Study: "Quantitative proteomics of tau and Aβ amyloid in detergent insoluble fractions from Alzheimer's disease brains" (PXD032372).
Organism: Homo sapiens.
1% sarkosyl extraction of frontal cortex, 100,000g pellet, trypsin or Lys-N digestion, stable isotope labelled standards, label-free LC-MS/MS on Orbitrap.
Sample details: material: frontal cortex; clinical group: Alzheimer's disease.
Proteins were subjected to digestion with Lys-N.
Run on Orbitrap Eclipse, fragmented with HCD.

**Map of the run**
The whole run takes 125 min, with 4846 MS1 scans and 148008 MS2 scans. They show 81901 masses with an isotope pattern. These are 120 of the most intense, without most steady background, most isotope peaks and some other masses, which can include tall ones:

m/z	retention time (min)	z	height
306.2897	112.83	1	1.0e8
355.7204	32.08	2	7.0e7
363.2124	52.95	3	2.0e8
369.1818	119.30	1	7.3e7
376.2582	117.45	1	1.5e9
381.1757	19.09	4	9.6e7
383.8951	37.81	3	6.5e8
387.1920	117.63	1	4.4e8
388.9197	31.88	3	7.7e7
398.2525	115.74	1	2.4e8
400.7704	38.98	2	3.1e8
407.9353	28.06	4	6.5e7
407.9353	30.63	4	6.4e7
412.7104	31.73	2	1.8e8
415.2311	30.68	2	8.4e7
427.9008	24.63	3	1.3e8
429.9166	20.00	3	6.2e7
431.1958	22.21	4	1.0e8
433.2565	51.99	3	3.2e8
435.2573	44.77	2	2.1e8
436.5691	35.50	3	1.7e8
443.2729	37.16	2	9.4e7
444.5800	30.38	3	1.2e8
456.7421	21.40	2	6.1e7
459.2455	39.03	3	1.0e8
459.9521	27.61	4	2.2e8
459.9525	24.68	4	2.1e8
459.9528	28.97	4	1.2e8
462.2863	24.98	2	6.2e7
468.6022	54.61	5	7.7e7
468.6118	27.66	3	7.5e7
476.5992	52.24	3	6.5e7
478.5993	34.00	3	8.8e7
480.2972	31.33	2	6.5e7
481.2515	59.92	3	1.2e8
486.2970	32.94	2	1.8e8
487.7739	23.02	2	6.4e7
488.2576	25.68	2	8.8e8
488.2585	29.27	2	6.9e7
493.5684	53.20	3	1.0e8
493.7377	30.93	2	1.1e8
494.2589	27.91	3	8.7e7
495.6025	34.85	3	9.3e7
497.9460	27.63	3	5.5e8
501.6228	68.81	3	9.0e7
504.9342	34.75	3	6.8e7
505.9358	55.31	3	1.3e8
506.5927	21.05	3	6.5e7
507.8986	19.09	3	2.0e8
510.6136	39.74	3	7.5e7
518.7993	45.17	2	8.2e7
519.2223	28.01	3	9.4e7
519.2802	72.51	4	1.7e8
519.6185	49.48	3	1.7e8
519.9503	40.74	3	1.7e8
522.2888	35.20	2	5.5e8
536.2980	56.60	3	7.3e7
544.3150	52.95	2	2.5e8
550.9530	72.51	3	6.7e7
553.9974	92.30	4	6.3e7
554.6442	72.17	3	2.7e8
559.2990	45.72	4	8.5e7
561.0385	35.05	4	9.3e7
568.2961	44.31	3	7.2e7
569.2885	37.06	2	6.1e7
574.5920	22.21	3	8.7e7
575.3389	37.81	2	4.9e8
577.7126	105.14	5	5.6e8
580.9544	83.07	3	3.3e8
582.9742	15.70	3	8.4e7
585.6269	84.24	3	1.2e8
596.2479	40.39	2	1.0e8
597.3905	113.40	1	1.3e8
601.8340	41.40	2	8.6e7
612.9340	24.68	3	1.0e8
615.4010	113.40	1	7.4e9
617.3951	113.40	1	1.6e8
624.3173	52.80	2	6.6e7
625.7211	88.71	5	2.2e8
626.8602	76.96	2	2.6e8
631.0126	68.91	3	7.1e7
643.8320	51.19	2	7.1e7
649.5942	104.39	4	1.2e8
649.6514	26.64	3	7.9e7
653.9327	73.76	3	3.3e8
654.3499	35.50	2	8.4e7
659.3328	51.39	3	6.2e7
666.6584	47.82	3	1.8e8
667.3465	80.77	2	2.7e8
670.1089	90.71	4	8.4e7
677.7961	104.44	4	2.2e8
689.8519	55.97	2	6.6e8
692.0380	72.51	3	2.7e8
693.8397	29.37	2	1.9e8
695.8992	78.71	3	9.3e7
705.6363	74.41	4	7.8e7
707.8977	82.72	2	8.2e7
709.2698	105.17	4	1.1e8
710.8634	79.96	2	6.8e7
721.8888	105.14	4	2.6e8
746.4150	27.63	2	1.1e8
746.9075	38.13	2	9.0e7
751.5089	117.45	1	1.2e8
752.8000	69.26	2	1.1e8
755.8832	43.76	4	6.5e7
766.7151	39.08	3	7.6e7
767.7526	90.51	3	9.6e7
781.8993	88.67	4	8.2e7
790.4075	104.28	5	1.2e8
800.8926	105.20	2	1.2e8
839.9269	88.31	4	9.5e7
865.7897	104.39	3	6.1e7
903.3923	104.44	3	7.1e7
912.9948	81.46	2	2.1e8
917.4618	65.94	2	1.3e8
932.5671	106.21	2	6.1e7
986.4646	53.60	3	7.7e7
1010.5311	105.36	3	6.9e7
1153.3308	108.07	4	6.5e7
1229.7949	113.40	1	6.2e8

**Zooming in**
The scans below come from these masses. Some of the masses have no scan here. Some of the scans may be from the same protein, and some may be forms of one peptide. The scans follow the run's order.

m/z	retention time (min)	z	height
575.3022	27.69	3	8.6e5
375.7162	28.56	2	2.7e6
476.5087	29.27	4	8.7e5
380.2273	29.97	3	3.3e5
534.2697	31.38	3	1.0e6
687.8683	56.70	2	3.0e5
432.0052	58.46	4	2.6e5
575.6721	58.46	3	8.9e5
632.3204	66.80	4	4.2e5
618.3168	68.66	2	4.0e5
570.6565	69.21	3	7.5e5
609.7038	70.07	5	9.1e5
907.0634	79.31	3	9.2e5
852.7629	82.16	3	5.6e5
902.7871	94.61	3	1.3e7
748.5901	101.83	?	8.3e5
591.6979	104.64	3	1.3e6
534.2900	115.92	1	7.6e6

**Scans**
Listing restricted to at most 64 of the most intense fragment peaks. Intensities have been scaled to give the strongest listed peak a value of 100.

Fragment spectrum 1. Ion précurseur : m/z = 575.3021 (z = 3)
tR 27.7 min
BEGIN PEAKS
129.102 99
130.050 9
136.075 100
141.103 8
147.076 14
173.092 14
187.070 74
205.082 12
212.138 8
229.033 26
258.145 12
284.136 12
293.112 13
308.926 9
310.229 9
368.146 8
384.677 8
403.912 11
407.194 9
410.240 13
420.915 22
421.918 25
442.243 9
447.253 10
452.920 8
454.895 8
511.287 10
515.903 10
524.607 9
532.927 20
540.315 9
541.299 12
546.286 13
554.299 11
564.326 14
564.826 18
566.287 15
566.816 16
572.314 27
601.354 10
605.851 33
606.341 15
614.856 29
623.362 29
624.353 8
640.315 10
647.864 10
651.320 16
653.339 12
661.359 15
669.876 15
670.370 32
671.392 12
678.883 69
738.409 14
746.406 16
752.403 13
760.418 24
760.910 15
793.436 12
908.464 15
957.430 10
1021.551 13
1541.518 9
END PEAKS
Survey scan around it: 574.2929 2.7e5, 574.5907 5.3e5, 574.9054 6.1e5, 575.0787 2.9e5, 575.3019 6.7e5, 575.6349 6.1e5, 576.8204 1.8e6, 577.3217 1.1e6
Sequence: KTRADVKGGTLTQYEG
Match confidence: 0.90
Close rivals: none in contention
Identified fragments: 136.075 -> immonium Y | 187.070 -> y2-H2O | 205.082 -> y2 | 212.138 -> b2-H2O | 293.112 -> int YE | 368.146 -> y3 | 442.243 -> int RADV | 554.299 -> b5-H2O | 564.326 -> b11^2 | 564.826 -> b11^2 iso1 | 572.314 -> b5 | 605.851 -> b12-H2O^2 | 606.341 -> b12-NH3^2 | 614.856 -> b12^2 | 669.876 -> b13-H2O^2 | 670.370 -> b13-NH3^2 | 671.392 -> b6 | 678.883 -> b13^2 | 760.418 -> b14^2

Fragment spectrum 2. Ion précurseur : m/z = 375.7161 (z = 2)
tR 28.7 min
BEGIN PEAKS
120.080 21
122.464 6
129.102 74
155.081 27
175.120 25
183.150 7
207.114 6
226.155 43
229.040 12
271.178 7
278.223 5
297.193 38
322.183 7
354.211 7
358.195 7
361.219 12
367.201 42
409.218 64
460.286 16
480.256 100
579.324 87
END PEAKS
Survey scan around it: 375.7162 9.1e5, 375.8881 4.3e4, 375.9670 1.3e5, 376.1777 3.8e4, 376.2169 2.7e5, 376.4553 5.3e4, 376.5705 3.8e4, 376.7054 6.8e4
Sequence: KAAAYAR
Match confidence: 0.85
Close rivals: none in contention
Identified fragments: 175.120 -> y1 | 271.178 -> b3 | 367.201 -> prec-NH3^2 | 409.218 -> y3 | 480.256 -> y4

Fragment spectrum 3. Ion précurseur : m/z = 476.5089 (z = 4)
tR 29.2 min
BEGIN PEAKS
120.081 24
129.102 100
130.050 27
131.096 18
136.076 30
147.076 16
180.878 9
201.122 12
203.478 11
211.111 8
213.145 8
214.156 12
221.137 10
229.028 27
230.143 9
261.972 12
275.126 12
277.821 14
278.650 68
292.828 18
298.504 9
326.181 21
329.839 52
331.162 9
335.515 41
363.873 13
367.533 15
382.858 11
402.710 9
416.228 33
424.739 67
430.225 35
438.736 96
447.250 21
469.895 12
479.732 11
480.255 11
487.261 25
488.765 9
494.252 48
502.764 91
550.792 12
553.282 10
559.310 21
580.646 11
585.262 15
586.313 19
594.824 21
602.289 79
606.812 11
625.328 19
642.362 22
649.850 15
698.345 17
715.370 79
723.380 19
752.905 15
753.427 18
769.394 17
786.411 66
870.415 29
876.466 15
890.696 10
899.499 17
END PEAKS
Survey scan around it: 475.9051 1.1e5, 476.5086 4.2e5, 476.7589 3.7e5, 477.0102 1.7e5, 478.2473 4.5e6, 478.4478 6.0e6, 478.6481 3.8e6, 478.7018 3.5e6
Sequence: KERVEPHQLAIDRPSQ
Match confidence: 0.99
Close rivals: none in contention
Identified fragments: 130.050 -> y1-NH3 | 147.076 -> y1 | 292.828 -> b7^3 | 331.162 -> y3 | 335.515 -> b8^3 | 430.225 -> b7-NH3^2 | 438.736 -> b7^2 | 487.261 -> y4 | 494.252 -> b8-NH3^2 | 502.764 -> b8^2 | 550.792 -> b9-NH3^2 | 559.310 -> b9^2 | 585.262 -> y5-NH3 | 586.313 -> b15^3 | 594.824 -> b10^2 | 602.289 -> y5 | 625.328 -> b5-NH3 | 642.362 -> b5 | 698.345 -> y6-NH3 | 715.370 -> y6 | 769.394 -> y7-NH3 | 786.411 -> y7 | 876.466 -> b7 | 899.499 -> y8

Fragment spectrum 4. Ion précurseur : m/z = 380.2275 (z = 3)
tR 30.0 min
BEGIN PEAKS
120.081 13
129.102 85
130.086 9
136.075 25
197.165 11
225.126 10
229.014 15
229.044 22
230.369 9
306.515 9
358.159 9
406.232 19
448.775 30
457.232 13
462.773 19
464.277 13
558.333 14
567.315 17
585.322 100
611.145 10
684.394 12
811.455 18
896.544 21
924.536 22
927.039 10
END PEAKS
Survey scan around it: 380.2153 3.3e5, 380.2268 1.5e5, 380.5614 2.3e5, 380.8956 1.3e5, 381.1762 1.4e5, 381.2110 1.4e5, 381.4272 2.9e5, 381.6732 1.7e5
Sequence: KNARGQVGLVP
Match confidence: 0.90
Close rivals: none in contention
Identified fragments: 406.232 -> b8^2 | 448.775 -> y9^2 | 462.773 -> b9^2 | 811.455 -> b8 | 896.544 -> y9 | 924.536 -> b9

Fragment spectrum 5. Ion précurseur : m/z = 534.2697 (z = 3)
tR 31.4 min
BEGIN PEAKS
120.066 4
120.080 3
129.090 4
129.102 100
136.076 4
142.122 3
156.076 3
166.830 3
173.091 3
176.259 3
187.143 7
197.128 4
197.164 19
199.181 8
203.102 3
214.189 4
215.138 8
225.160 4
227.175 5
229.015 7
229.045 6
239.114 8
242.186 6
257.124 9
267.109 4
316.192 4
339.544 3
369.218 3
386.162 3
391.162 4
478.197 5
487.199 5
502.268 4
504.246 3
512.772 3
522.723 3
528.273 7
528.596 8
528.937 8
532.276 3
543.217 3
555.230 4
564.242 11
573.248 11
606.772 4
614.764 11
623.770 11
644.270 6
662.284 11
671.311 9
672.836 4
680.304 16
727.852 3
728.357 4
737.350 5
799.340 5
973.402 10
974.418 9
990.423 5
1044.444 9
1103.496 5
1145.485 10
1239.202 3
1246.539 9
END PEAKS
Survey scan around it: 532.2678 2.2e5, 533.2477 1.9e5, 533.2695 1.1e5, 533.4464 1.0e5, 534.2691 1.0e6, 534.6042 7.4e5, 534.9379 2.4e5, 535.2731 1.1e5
Sequence: KILTTASSHEFEHT
Match confidence: 0.99
Close rivals: none in contention
Identified fragments: 120.066 -> y1 | 120.080 -> immonium F | 173.091 -> int TA | 187.143 -> int LT-CO | 197.128 -> int LT-H2O | 199.181 -> int IL-CO | 203.102 -> int TT | 214.189 -> a2 | 215.138 -> int LT | 225.160 -> b2-NH3 | 227.175 -> int IL | 239.114 -> y2-H2O | 242.186 -> b2 | 257.124 -> y2 | 267.109 -> int HE | 386.162 -> y3 | 391.162 -> y6-H2O^2 | 478.197 -> y8-H2O^2 | 487.199 -> y8^2 | 522.723 -> y9^2 | 528.273 -> prec-H2O^3 | 528.596 -> prec-NH3^3 | 543.217 -> int HEFE | 564.242 -> y10-H2O^2 | 573.248 -> y10^2 | 614.764 -> y11-H2O^2 | 623.770 -> y11^2 | 644.270 -> y5-H2O | 662.284 -> y5 | 671.311 -> y12-H2O^2 | 672.836 -> b12^2 | 680.304 -> y12^2 | 727.852 -> y13-H2O^2 | 728.357 -> y13-H2O^2 iso1 | 799.340 -> y6 | 973.402 -> y8 | 1044.444 -> y9 | 1145.485 -> y10 | 1246.539 -> y11

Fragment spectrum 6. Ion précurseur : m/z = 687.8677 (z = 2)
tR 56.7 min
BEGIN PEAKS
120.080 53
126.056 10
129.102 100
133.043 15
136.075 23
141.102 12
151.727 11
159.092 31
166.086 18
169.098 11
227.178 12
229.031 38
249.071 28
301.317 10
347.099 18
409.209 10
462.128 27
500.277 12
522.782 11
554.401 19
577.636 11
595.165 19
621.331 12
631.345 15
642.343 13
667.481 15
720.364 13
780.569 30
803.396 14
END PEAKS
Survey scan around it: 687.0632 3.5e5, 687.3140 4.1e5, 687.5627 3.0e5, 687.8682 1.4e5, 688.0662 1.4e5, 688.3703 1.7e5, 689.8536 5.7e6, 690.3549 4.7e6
Sequence: KKALLLLC(+57.02)GEDD
Match confidence: 0.90
Close rivals: none in contention
Identified fragments: 133.043 -> immonium C(cam) | 249.071 -> y2 | 554.401 -> b5 | 595.165 -> y5 | 667.481 -> b6 | 780.569 -> b7

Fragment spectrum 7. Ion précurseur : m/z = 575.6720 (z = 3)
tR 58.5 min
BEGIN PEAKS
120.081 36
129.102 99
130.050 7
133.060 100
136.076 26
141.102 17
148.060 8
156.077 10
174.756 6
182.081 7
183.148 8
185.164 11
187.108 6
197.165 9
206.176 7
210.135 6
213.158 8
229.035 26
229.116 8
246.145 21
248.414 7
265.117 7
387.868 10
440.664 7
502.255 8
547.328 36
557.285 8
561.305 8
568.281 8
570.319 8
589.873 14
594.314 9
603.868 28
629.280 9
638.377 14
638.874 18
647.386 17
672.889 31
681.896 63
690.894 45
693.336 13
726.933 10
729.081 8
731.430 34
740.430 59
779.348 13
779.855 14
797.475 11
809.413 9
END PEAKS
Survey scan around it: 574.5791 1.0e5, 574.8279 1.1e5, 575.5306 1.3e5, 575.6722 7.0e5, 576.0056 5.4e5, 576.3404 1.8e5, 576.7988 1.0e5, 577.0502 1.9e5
Sequence: KIKARGLPDNISSVLN
Match confidence: 0.90
Close rivals: none in contention
Identified fragments: 133.060 -> y1 | 185.164 -> int VL-CO | 187.108 -> int SV | 213.158 -> int VL | 229.116 -> y2-NH3 | 246.145 -> y2 | 502.255 -> y5-NH3 | 547.328 -> b10^2 | 603.868 -> b11^2 | 638.377 -> b12-H2O^2 | 638.874 -> b12-NH3^2 | 647.386 -> b12^2 | 681.896 -> b13-H2O^2 | 690.894 -> b13^2 | 731.430 -> b14-H2O^2 | 740.430 -> b14^2

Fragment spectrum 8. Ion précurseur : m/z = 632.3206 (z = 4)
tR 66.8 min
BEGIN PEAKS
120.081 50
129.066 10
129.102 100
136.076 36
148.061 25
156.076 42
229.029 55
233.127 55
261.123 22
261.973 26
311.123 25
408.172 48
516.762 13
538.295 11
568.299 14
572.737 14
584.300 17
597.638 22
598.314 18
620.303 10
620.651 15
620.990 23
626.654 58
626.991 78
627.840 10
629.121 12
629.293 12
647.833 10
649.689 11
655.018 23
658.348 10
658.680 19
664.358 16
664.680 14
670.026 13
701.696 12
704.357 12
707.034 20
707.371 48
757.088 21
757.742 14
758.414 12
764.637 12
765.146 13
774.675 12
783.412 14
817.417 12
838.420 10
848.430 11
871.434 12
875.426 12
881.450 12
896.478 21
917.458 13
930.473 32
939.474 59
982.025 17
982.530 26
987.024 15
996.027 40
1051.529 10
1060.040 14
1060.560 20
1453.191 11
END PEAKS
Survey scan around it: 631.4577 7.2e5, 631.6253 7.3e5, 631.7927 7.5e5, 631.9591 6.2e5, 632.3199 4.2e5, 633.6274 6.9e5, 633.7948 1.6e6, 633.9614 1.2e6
Sequence: KGPSVDWGKIQRPPEDSIQPYE
Match confidence: 0.90
Close rivals: none in contention
Identified fragments: 136.076 -> immonium Y | 148.061 -> y1 | 311.123 -> y2 | 408.172 -> y3 | 584.300 -> b6 | 597.638 -> b16^3 | 626.654 -> b17^3 | 626.991 -> b17^3 iso1 | 664.358 -> b18^3 | 707.034 -> b19^3 | 707.371 -> b19^3 iso1 | 930.473 -> b17-H2O^2 | 939.474 -> b17^2 | 987.024 -> b18-H2O^2 | 996.027 -> b18^2 | 1051.529 -> b19-NH3^2 | 1060.040 -> b19^2

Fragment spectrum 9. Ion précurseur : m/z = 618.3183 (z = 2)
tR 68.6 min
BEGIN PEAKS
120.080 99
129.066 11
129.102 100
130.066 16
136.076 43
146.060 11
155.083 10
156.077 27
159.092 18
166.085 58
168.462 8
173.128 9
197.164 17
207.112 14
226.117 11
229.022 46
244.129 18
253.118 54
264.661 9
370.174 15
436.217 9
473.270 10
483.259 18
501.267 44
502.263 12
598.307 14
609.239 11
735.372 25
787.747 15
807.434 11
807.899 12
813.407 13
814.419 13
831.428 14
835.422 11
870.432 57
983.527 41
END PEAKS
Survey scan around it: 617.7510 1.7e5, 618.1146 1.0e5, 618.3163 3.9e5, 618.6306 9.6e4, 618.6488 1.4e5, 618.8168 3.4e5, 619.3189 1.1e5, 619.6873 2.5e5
Sequence: KDSGLPSQGLSF
Match confidence: 0.99
Close rivals: none in contention
Identified fragments: 120.080 -> immonium F | 166.085 -> y1 | 226.117 -> b2-H2O | 244.129 -> b2 | 253.118 -> y2 | 370.174 -> b4-H2O | 473.270 -> a5 | 483.259 -> b5-H2O | 501.267 -> b5 | 735.372 -> y7 | 813.407 -> b8 | 831.428 -> y8-NH3 | 870.432 -> b9 | 983.527 -> b10

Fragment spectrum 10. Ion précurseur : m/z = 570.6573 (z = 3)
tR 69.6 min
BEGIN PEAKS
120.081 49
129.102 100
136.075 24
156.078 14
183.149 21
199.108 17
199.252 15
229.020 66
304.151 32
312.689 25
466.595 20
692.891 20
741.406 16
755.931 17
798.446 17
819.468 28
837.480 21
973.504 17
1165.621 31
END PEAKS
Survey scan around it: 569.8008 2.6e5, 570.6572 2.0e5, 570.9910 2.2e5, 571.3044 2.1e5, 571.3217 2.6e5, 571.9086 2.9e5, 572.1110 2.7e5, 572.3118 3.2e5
Sequence: KTSLPPISPGRYSPIP
Match confidence: 0.90
Close rivals: none in contention
Identified fragments: 136.075 -> immonium Y | 312.689 -> b6^2 | 692.891 -> b13^2 | 741.406 -> b14^2 | 973.504 -> y9 | 1165.621 -> y11-H2O

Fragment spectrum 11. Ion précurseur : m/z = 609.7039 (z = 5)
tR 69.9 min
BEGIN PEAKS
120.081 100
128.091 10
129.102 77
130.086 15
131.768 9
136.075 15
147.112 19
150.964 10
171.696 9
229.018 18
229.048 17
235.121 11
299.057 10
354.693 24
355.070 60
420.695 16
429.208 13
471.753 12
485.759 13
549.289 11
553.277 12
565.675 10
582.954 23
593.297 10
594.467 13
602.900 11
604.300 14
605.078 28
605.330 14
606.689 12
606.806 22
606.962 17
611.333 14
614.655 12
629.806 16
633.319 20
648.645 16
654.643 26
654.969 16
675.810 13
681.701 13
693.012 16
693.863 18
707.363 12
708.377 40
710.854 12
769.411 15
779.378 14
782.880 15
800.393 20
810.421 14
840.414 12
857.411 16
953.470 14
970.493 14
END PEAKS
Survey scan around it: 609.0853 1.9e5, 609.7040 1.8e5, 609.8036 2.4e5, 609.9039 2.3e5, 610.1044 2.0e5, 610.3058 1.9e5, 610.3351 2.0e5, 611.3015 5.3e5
Sequence: KDRINDDLISEFPDKFGSC(+57.02)VPHTTRP
Match confidence: 0.90
Close rivals: none in contention
Identified fragments: 120.081 -> immonium F | 354.693 -> y6^2 | 420.695 -> b7-NH3^2 | 429.208 -> b7^2 | 485.759 -> b8^2 | 611.333 -> y5 | 629.806 -> y11^2 | 654.643 -> y17^3 | 693.863 -> y12^2 | 708.377 -> y6 | 857.411 -> b7 | 953.470 -> b8-NH3 | 970.493 -> b8

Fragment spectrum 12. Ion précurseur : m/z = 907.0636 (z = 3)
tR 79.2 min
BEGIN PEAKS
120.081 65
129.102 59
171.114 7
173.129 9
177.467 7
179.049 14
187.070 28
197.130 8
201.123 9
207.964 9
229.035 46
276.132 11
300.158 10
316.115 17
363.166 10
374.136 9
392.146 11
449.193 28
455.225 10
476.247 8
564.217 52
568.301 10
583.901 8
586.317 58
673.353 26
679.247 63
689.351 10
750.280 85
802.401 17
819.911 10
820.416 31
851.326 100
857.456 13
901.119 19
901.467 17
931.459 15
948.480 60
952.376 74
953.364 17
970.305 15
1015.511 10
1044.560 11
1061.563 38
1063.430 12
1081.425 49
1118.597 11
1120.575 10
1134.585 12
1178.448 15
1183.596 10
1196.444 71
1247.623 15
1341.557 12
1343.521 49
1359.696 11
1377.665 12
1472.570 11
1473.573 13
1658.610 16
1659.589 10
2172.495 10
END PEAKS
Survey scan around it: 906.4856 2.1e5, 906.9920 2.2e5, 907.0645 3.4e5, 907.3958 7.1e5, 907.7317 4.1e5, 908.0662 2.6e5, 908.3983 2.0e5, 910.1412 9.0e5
Sequence: KNTEISFQLGEEFDETTADDRNC(+57.02)
Match confidence: 0.99
Close rivals: none in contention
Identified fragments: 120.081 -> immonium F | 171.114 -> int LG | 173.129 -> int IS-CO | 179.049 -> y1 | 187.070 -> int GE | 201.123 -> int IS | 276.132 -> int FQ | 300.158 -> int LGE | 316.115 -> int GEE | 363.166 -> int SFQ | 374.136 -> int EFD-H2O | 392.146 -> int EFD | 449.193 -> y3 | 455.225 -> b4-H2O | 476.247 -> int ISFQ | 564.217 -> y4 | 568.301 -> b5-H2O | 586.317 -> b5 | 673.353 -> b6 | 679.247 -> y5 | 750.280 -> y6 | 802.401 -> b7-H2O | 820.416 -> b7 | 851.326 -> y7 | 931.459 -> b8-NH3 | 948.480 -> b8 | 952.376 -> y8 | 1061.563 -> b9 | 1063.430 -> y9-H2O | 1081.425 -> y9 | 1118.597 -> b10 | 1178.448 -> y10-H2O | 1196.444 -> y10 | 1247.623 -> b11 | 1343.521 -> y11 | 1472.570 -> y12 | 1473.573 -> y12 iso1 | 1658.610 -> y14

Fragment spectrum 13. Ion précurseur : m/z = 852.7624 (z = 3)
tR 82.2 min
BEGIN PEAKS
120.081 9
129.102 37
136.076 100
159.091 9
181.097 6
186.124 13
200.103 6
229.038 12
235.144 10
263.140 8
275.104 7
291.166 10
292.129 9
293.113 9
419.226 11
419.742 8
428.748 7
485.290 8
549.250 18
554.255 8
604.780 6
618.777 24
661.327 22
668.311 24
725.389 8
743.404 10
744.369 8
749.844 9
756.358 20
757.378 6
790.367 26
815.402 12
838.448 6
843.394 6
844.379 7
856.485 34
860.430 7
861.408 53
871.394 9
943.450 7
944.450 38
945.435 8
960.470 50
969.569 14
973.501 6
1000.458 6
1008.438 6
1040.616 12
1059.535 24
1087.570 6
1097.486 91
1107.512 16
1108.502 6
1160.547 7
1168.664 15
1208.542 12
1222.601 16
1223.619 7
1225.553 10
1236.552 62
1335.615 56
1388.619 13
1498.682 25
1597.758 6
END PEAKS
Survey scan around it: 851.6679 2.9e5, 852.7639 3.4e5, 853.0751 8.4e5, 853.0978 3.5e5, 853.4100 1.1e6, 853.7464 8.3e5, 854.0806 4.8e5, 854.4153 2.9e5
Sequence: KGAGQTVTIIAQYQPEDYARFEA
Match confidence: 0.90
Close rivals: none in contention
Identified fragments: 120.081 -> b3-H2O^2 | 136.076 -> immonium Y | 186.124 -> b2 | 200.103 -> int AQ | 263.140 -> b6-H2O^2 | 292.129 -> int QY | 419.742 -> b9-H2O^2 | 428.748 -> b9^2 | 485.290 -> b10^2 | 549.250 -> y9^2 | 725.389 -> b8-H2O | 743.404 -> b8 | 749.844 -> y12-H2O^2 | 756.358 -> y6 | 856.485 -> b9 | 871.394 -> y7 | 969.569 -> b10 | 973.501 -> b18-H2O^2 | 1040.616 -> b11 | 1097.486 -> y9 | 1168.664 -> b12 | 1208.542 -> y10-NH3 | 1225.553 -> y10 | 1388.619 -> y11 | 1498.682 -> y12-H2O
Probably mixed in: KSLDWNAEYEVYVVAENQQGKS (3+), giving 291.166 -> y3 | 419.226 -> y4 | 661.327 -> y6 | 744.369 -> b6 | 790.367 -> y7 | 815.402 -> b7 | 861.408 -> y8 | 944.450 -> b8 | 960.470 -> y9 | 1059.535 -> y10 | 1107.512 -> b9 | 1222.601 -> y11 | 1236.552 -> b10 | 1335.615 -> b11 | 1597.758 -> b13

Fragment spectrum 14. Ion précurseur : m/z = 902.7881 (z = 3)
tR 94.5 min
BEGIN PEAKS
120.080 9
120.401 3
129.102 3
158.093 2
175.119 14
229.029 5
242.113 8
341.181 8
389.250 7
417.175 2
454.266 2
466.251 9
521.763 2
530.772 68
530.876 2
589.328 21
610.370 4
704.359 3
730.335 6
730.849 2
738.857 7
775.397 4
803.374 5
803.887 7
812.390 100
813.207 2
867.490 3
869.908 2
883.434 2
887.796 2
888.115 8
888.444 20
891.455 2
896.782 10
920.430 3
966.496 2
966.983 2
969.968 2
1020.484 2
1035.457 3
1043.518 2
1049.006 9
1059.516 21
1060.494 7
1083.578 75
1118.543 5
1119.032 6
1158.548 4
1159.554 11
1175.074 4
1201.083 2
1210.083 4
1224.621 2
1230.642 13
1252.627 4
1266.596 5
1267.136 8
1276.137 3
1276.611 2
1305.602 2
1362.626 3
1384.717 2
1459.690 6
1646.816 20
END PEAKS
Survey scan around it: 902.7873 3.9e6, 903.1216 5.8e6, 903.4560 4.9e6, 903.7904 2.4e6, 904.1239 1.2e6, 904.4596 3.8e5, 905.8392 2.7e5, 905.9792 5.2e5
Sequence: (+42.01)-AQVLRGTVTDFPGFDERADAETLR
Match confidence: 0.99
Close rivals: none in contention
Identified fragments: 120.080 -> immonium F | 158.093 -> y1-NH3 | 175.119 -> y1 | 242.113 -> b2 | 341.181 -> b3 | 389.250 -> y3 | 417.175 -> int DFPG | 454.266 -> b4 | 466.251 -> y8^2 | 521.763 -> y9-H2O^2 | 530.772 -> y9^2 | 589.328 -> y5 | 610.370 -> b5 | 704.359 -> y6 | 730.335 -> y13-NH3^2 | 738.857 -> y13^2 | 775.397 -> y7 | 803.374 -> y14-H2O^2 | 803.887 -> y14-NH3^2 | 812.390 -> y14^2 | 869.908 -> y15^2 | 888.444 -> b16^2 | 896.782 -> prec-H2O^3 | 920.430 -> y16^2 | 966.496 -> b17^2 | 969.968 -> y17^2 | 1020.484 -> y18^2 | 1043.518 -> y9-NH3 | 1049.006 -> y19^2 | 1059.516 -> b19^2 | 1083.578 -> b10 | 1118.543 -> y20-NH3^2 | 1158.548 -> y10-NH3 | 1159.554 -> b21^2 | 1175.074 -> y21-NH3^2 | 1201.083 -> b22-H2O^2 | 1210.083 -> b22^2 | 1224.621 -> y22-NH3^2 | 1230.642 -> b11 | 1305.602 -> y11-NH3 | 1362.626 -> y12-NH3 | 1384.717 -> b13 | 1459.690 -> y13-NH3 | 1646.816 -> b15

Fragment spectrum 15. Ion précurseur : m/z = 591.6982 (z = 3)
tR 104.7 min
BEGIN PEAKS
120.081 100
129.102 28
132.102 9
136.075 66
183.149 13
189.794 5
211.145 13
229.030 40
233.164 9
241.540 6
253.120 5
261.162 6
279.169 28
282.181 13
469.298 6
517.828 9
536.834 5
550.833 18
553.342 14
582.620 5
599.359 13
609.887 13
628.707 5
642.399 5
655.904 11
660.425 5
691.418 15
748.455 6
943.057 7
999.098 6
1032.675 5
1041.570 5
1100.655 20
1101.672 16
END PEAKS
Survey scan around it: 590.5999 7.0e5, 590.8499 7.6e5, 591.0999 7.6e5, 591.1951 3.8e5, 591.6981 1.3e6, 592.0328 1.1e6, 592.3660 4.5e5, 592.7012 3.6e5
Sequence: KRLQVAQLYPIAIFI
Match confidence: 0.99
Close rivals: none in contention
Identified fragments: 120.081 -> immonium F | 132.102 -> y1 | 136.075 -> immonium Y | 183.149 -> int PI-CO | 211.145 -> int PI | 261.162 -> y2-H2O | 279.169 -> y2 | 282.181 -> int PIA | 469.298 -> b8^2 | 550.833 -> b9^2 | 599.359 -> b10^2 | 655.904 -> b11^2 | 691.418 -> b12^2 | 1100.655 -> b9

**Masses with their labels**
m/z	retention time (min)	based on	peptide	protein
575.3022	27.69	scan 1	KTRADVKGGTLTQYEG	UGP2
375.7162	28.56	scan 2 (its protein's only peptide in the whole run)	KAAAYAR	C2orf80 (rests on one peptide)
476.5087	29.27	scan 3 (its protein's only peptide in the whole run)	KERVEPHQLAIDRPSQ	ATAT1 (rests on one peptide)
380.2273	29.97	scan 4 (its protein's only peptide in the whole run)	KNARGQVGLVP	NCK2 (rests on one peptide)
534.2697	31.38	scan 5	KILTTASSHEFEHT	UGP2
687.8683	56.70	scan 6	KKALLLLC(+57.02)GEDD	ANXA5
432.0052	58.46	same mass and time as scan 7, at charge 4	KIKARGLPDNISSVLN	UGP2
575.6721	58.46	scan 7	KIKARGLPDNISSVLN	UGP2
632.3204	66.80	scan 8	KGPSVDWGKIQRPPEDSIQPYE	UGP2
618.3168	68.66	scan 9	KDSGLPSQGLSF	DLG2
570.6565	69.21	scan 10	KTSLPPISPGRYSPIP	DLG2
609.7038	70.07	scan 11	KDRINDDLISEFPDKFGSC(+57.02)VPHTTRP	DLG2 (or a close relative)
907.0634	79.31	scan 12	KNTEISFQLGEEFDETTADDRNC(+57.02)	FABP7
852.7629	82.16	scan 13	KGAGQTVTIIAQYQPEDYARFEA	DLG2
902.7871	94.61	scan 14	(+42.01)-AQVLRGTVTDFPGFDERADAETLR	ANXA5
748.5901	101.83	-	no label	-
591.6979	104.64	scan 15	KRLQVAQLYPIAIFI	DLG2
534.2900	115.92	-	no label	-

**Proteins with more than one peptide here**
- Scans 1, 5, 7 and 8: 4 peptides of UTP--glucose-1-phosphate uridylyltransferase (UGP2, Q16851). These scans cover residues 38-51, 69-106 and 285-300 of its 508 residues.
- Scans 6 and 14: 2 peptides of Annexin A5 (ANXA5, P08758). These scans cover residues 2-25 and 309-320 of its 320 residues.
- Scans 9, 10, 11, 13 and 15: 5 peptides of Disks large homolog 2 (DLG2, Q15700). These scans cover residues 316-331, 488-510, 551-562, 690-715 and 782-796 of its 870 residues. 1 of the peptides could also come from a close relative.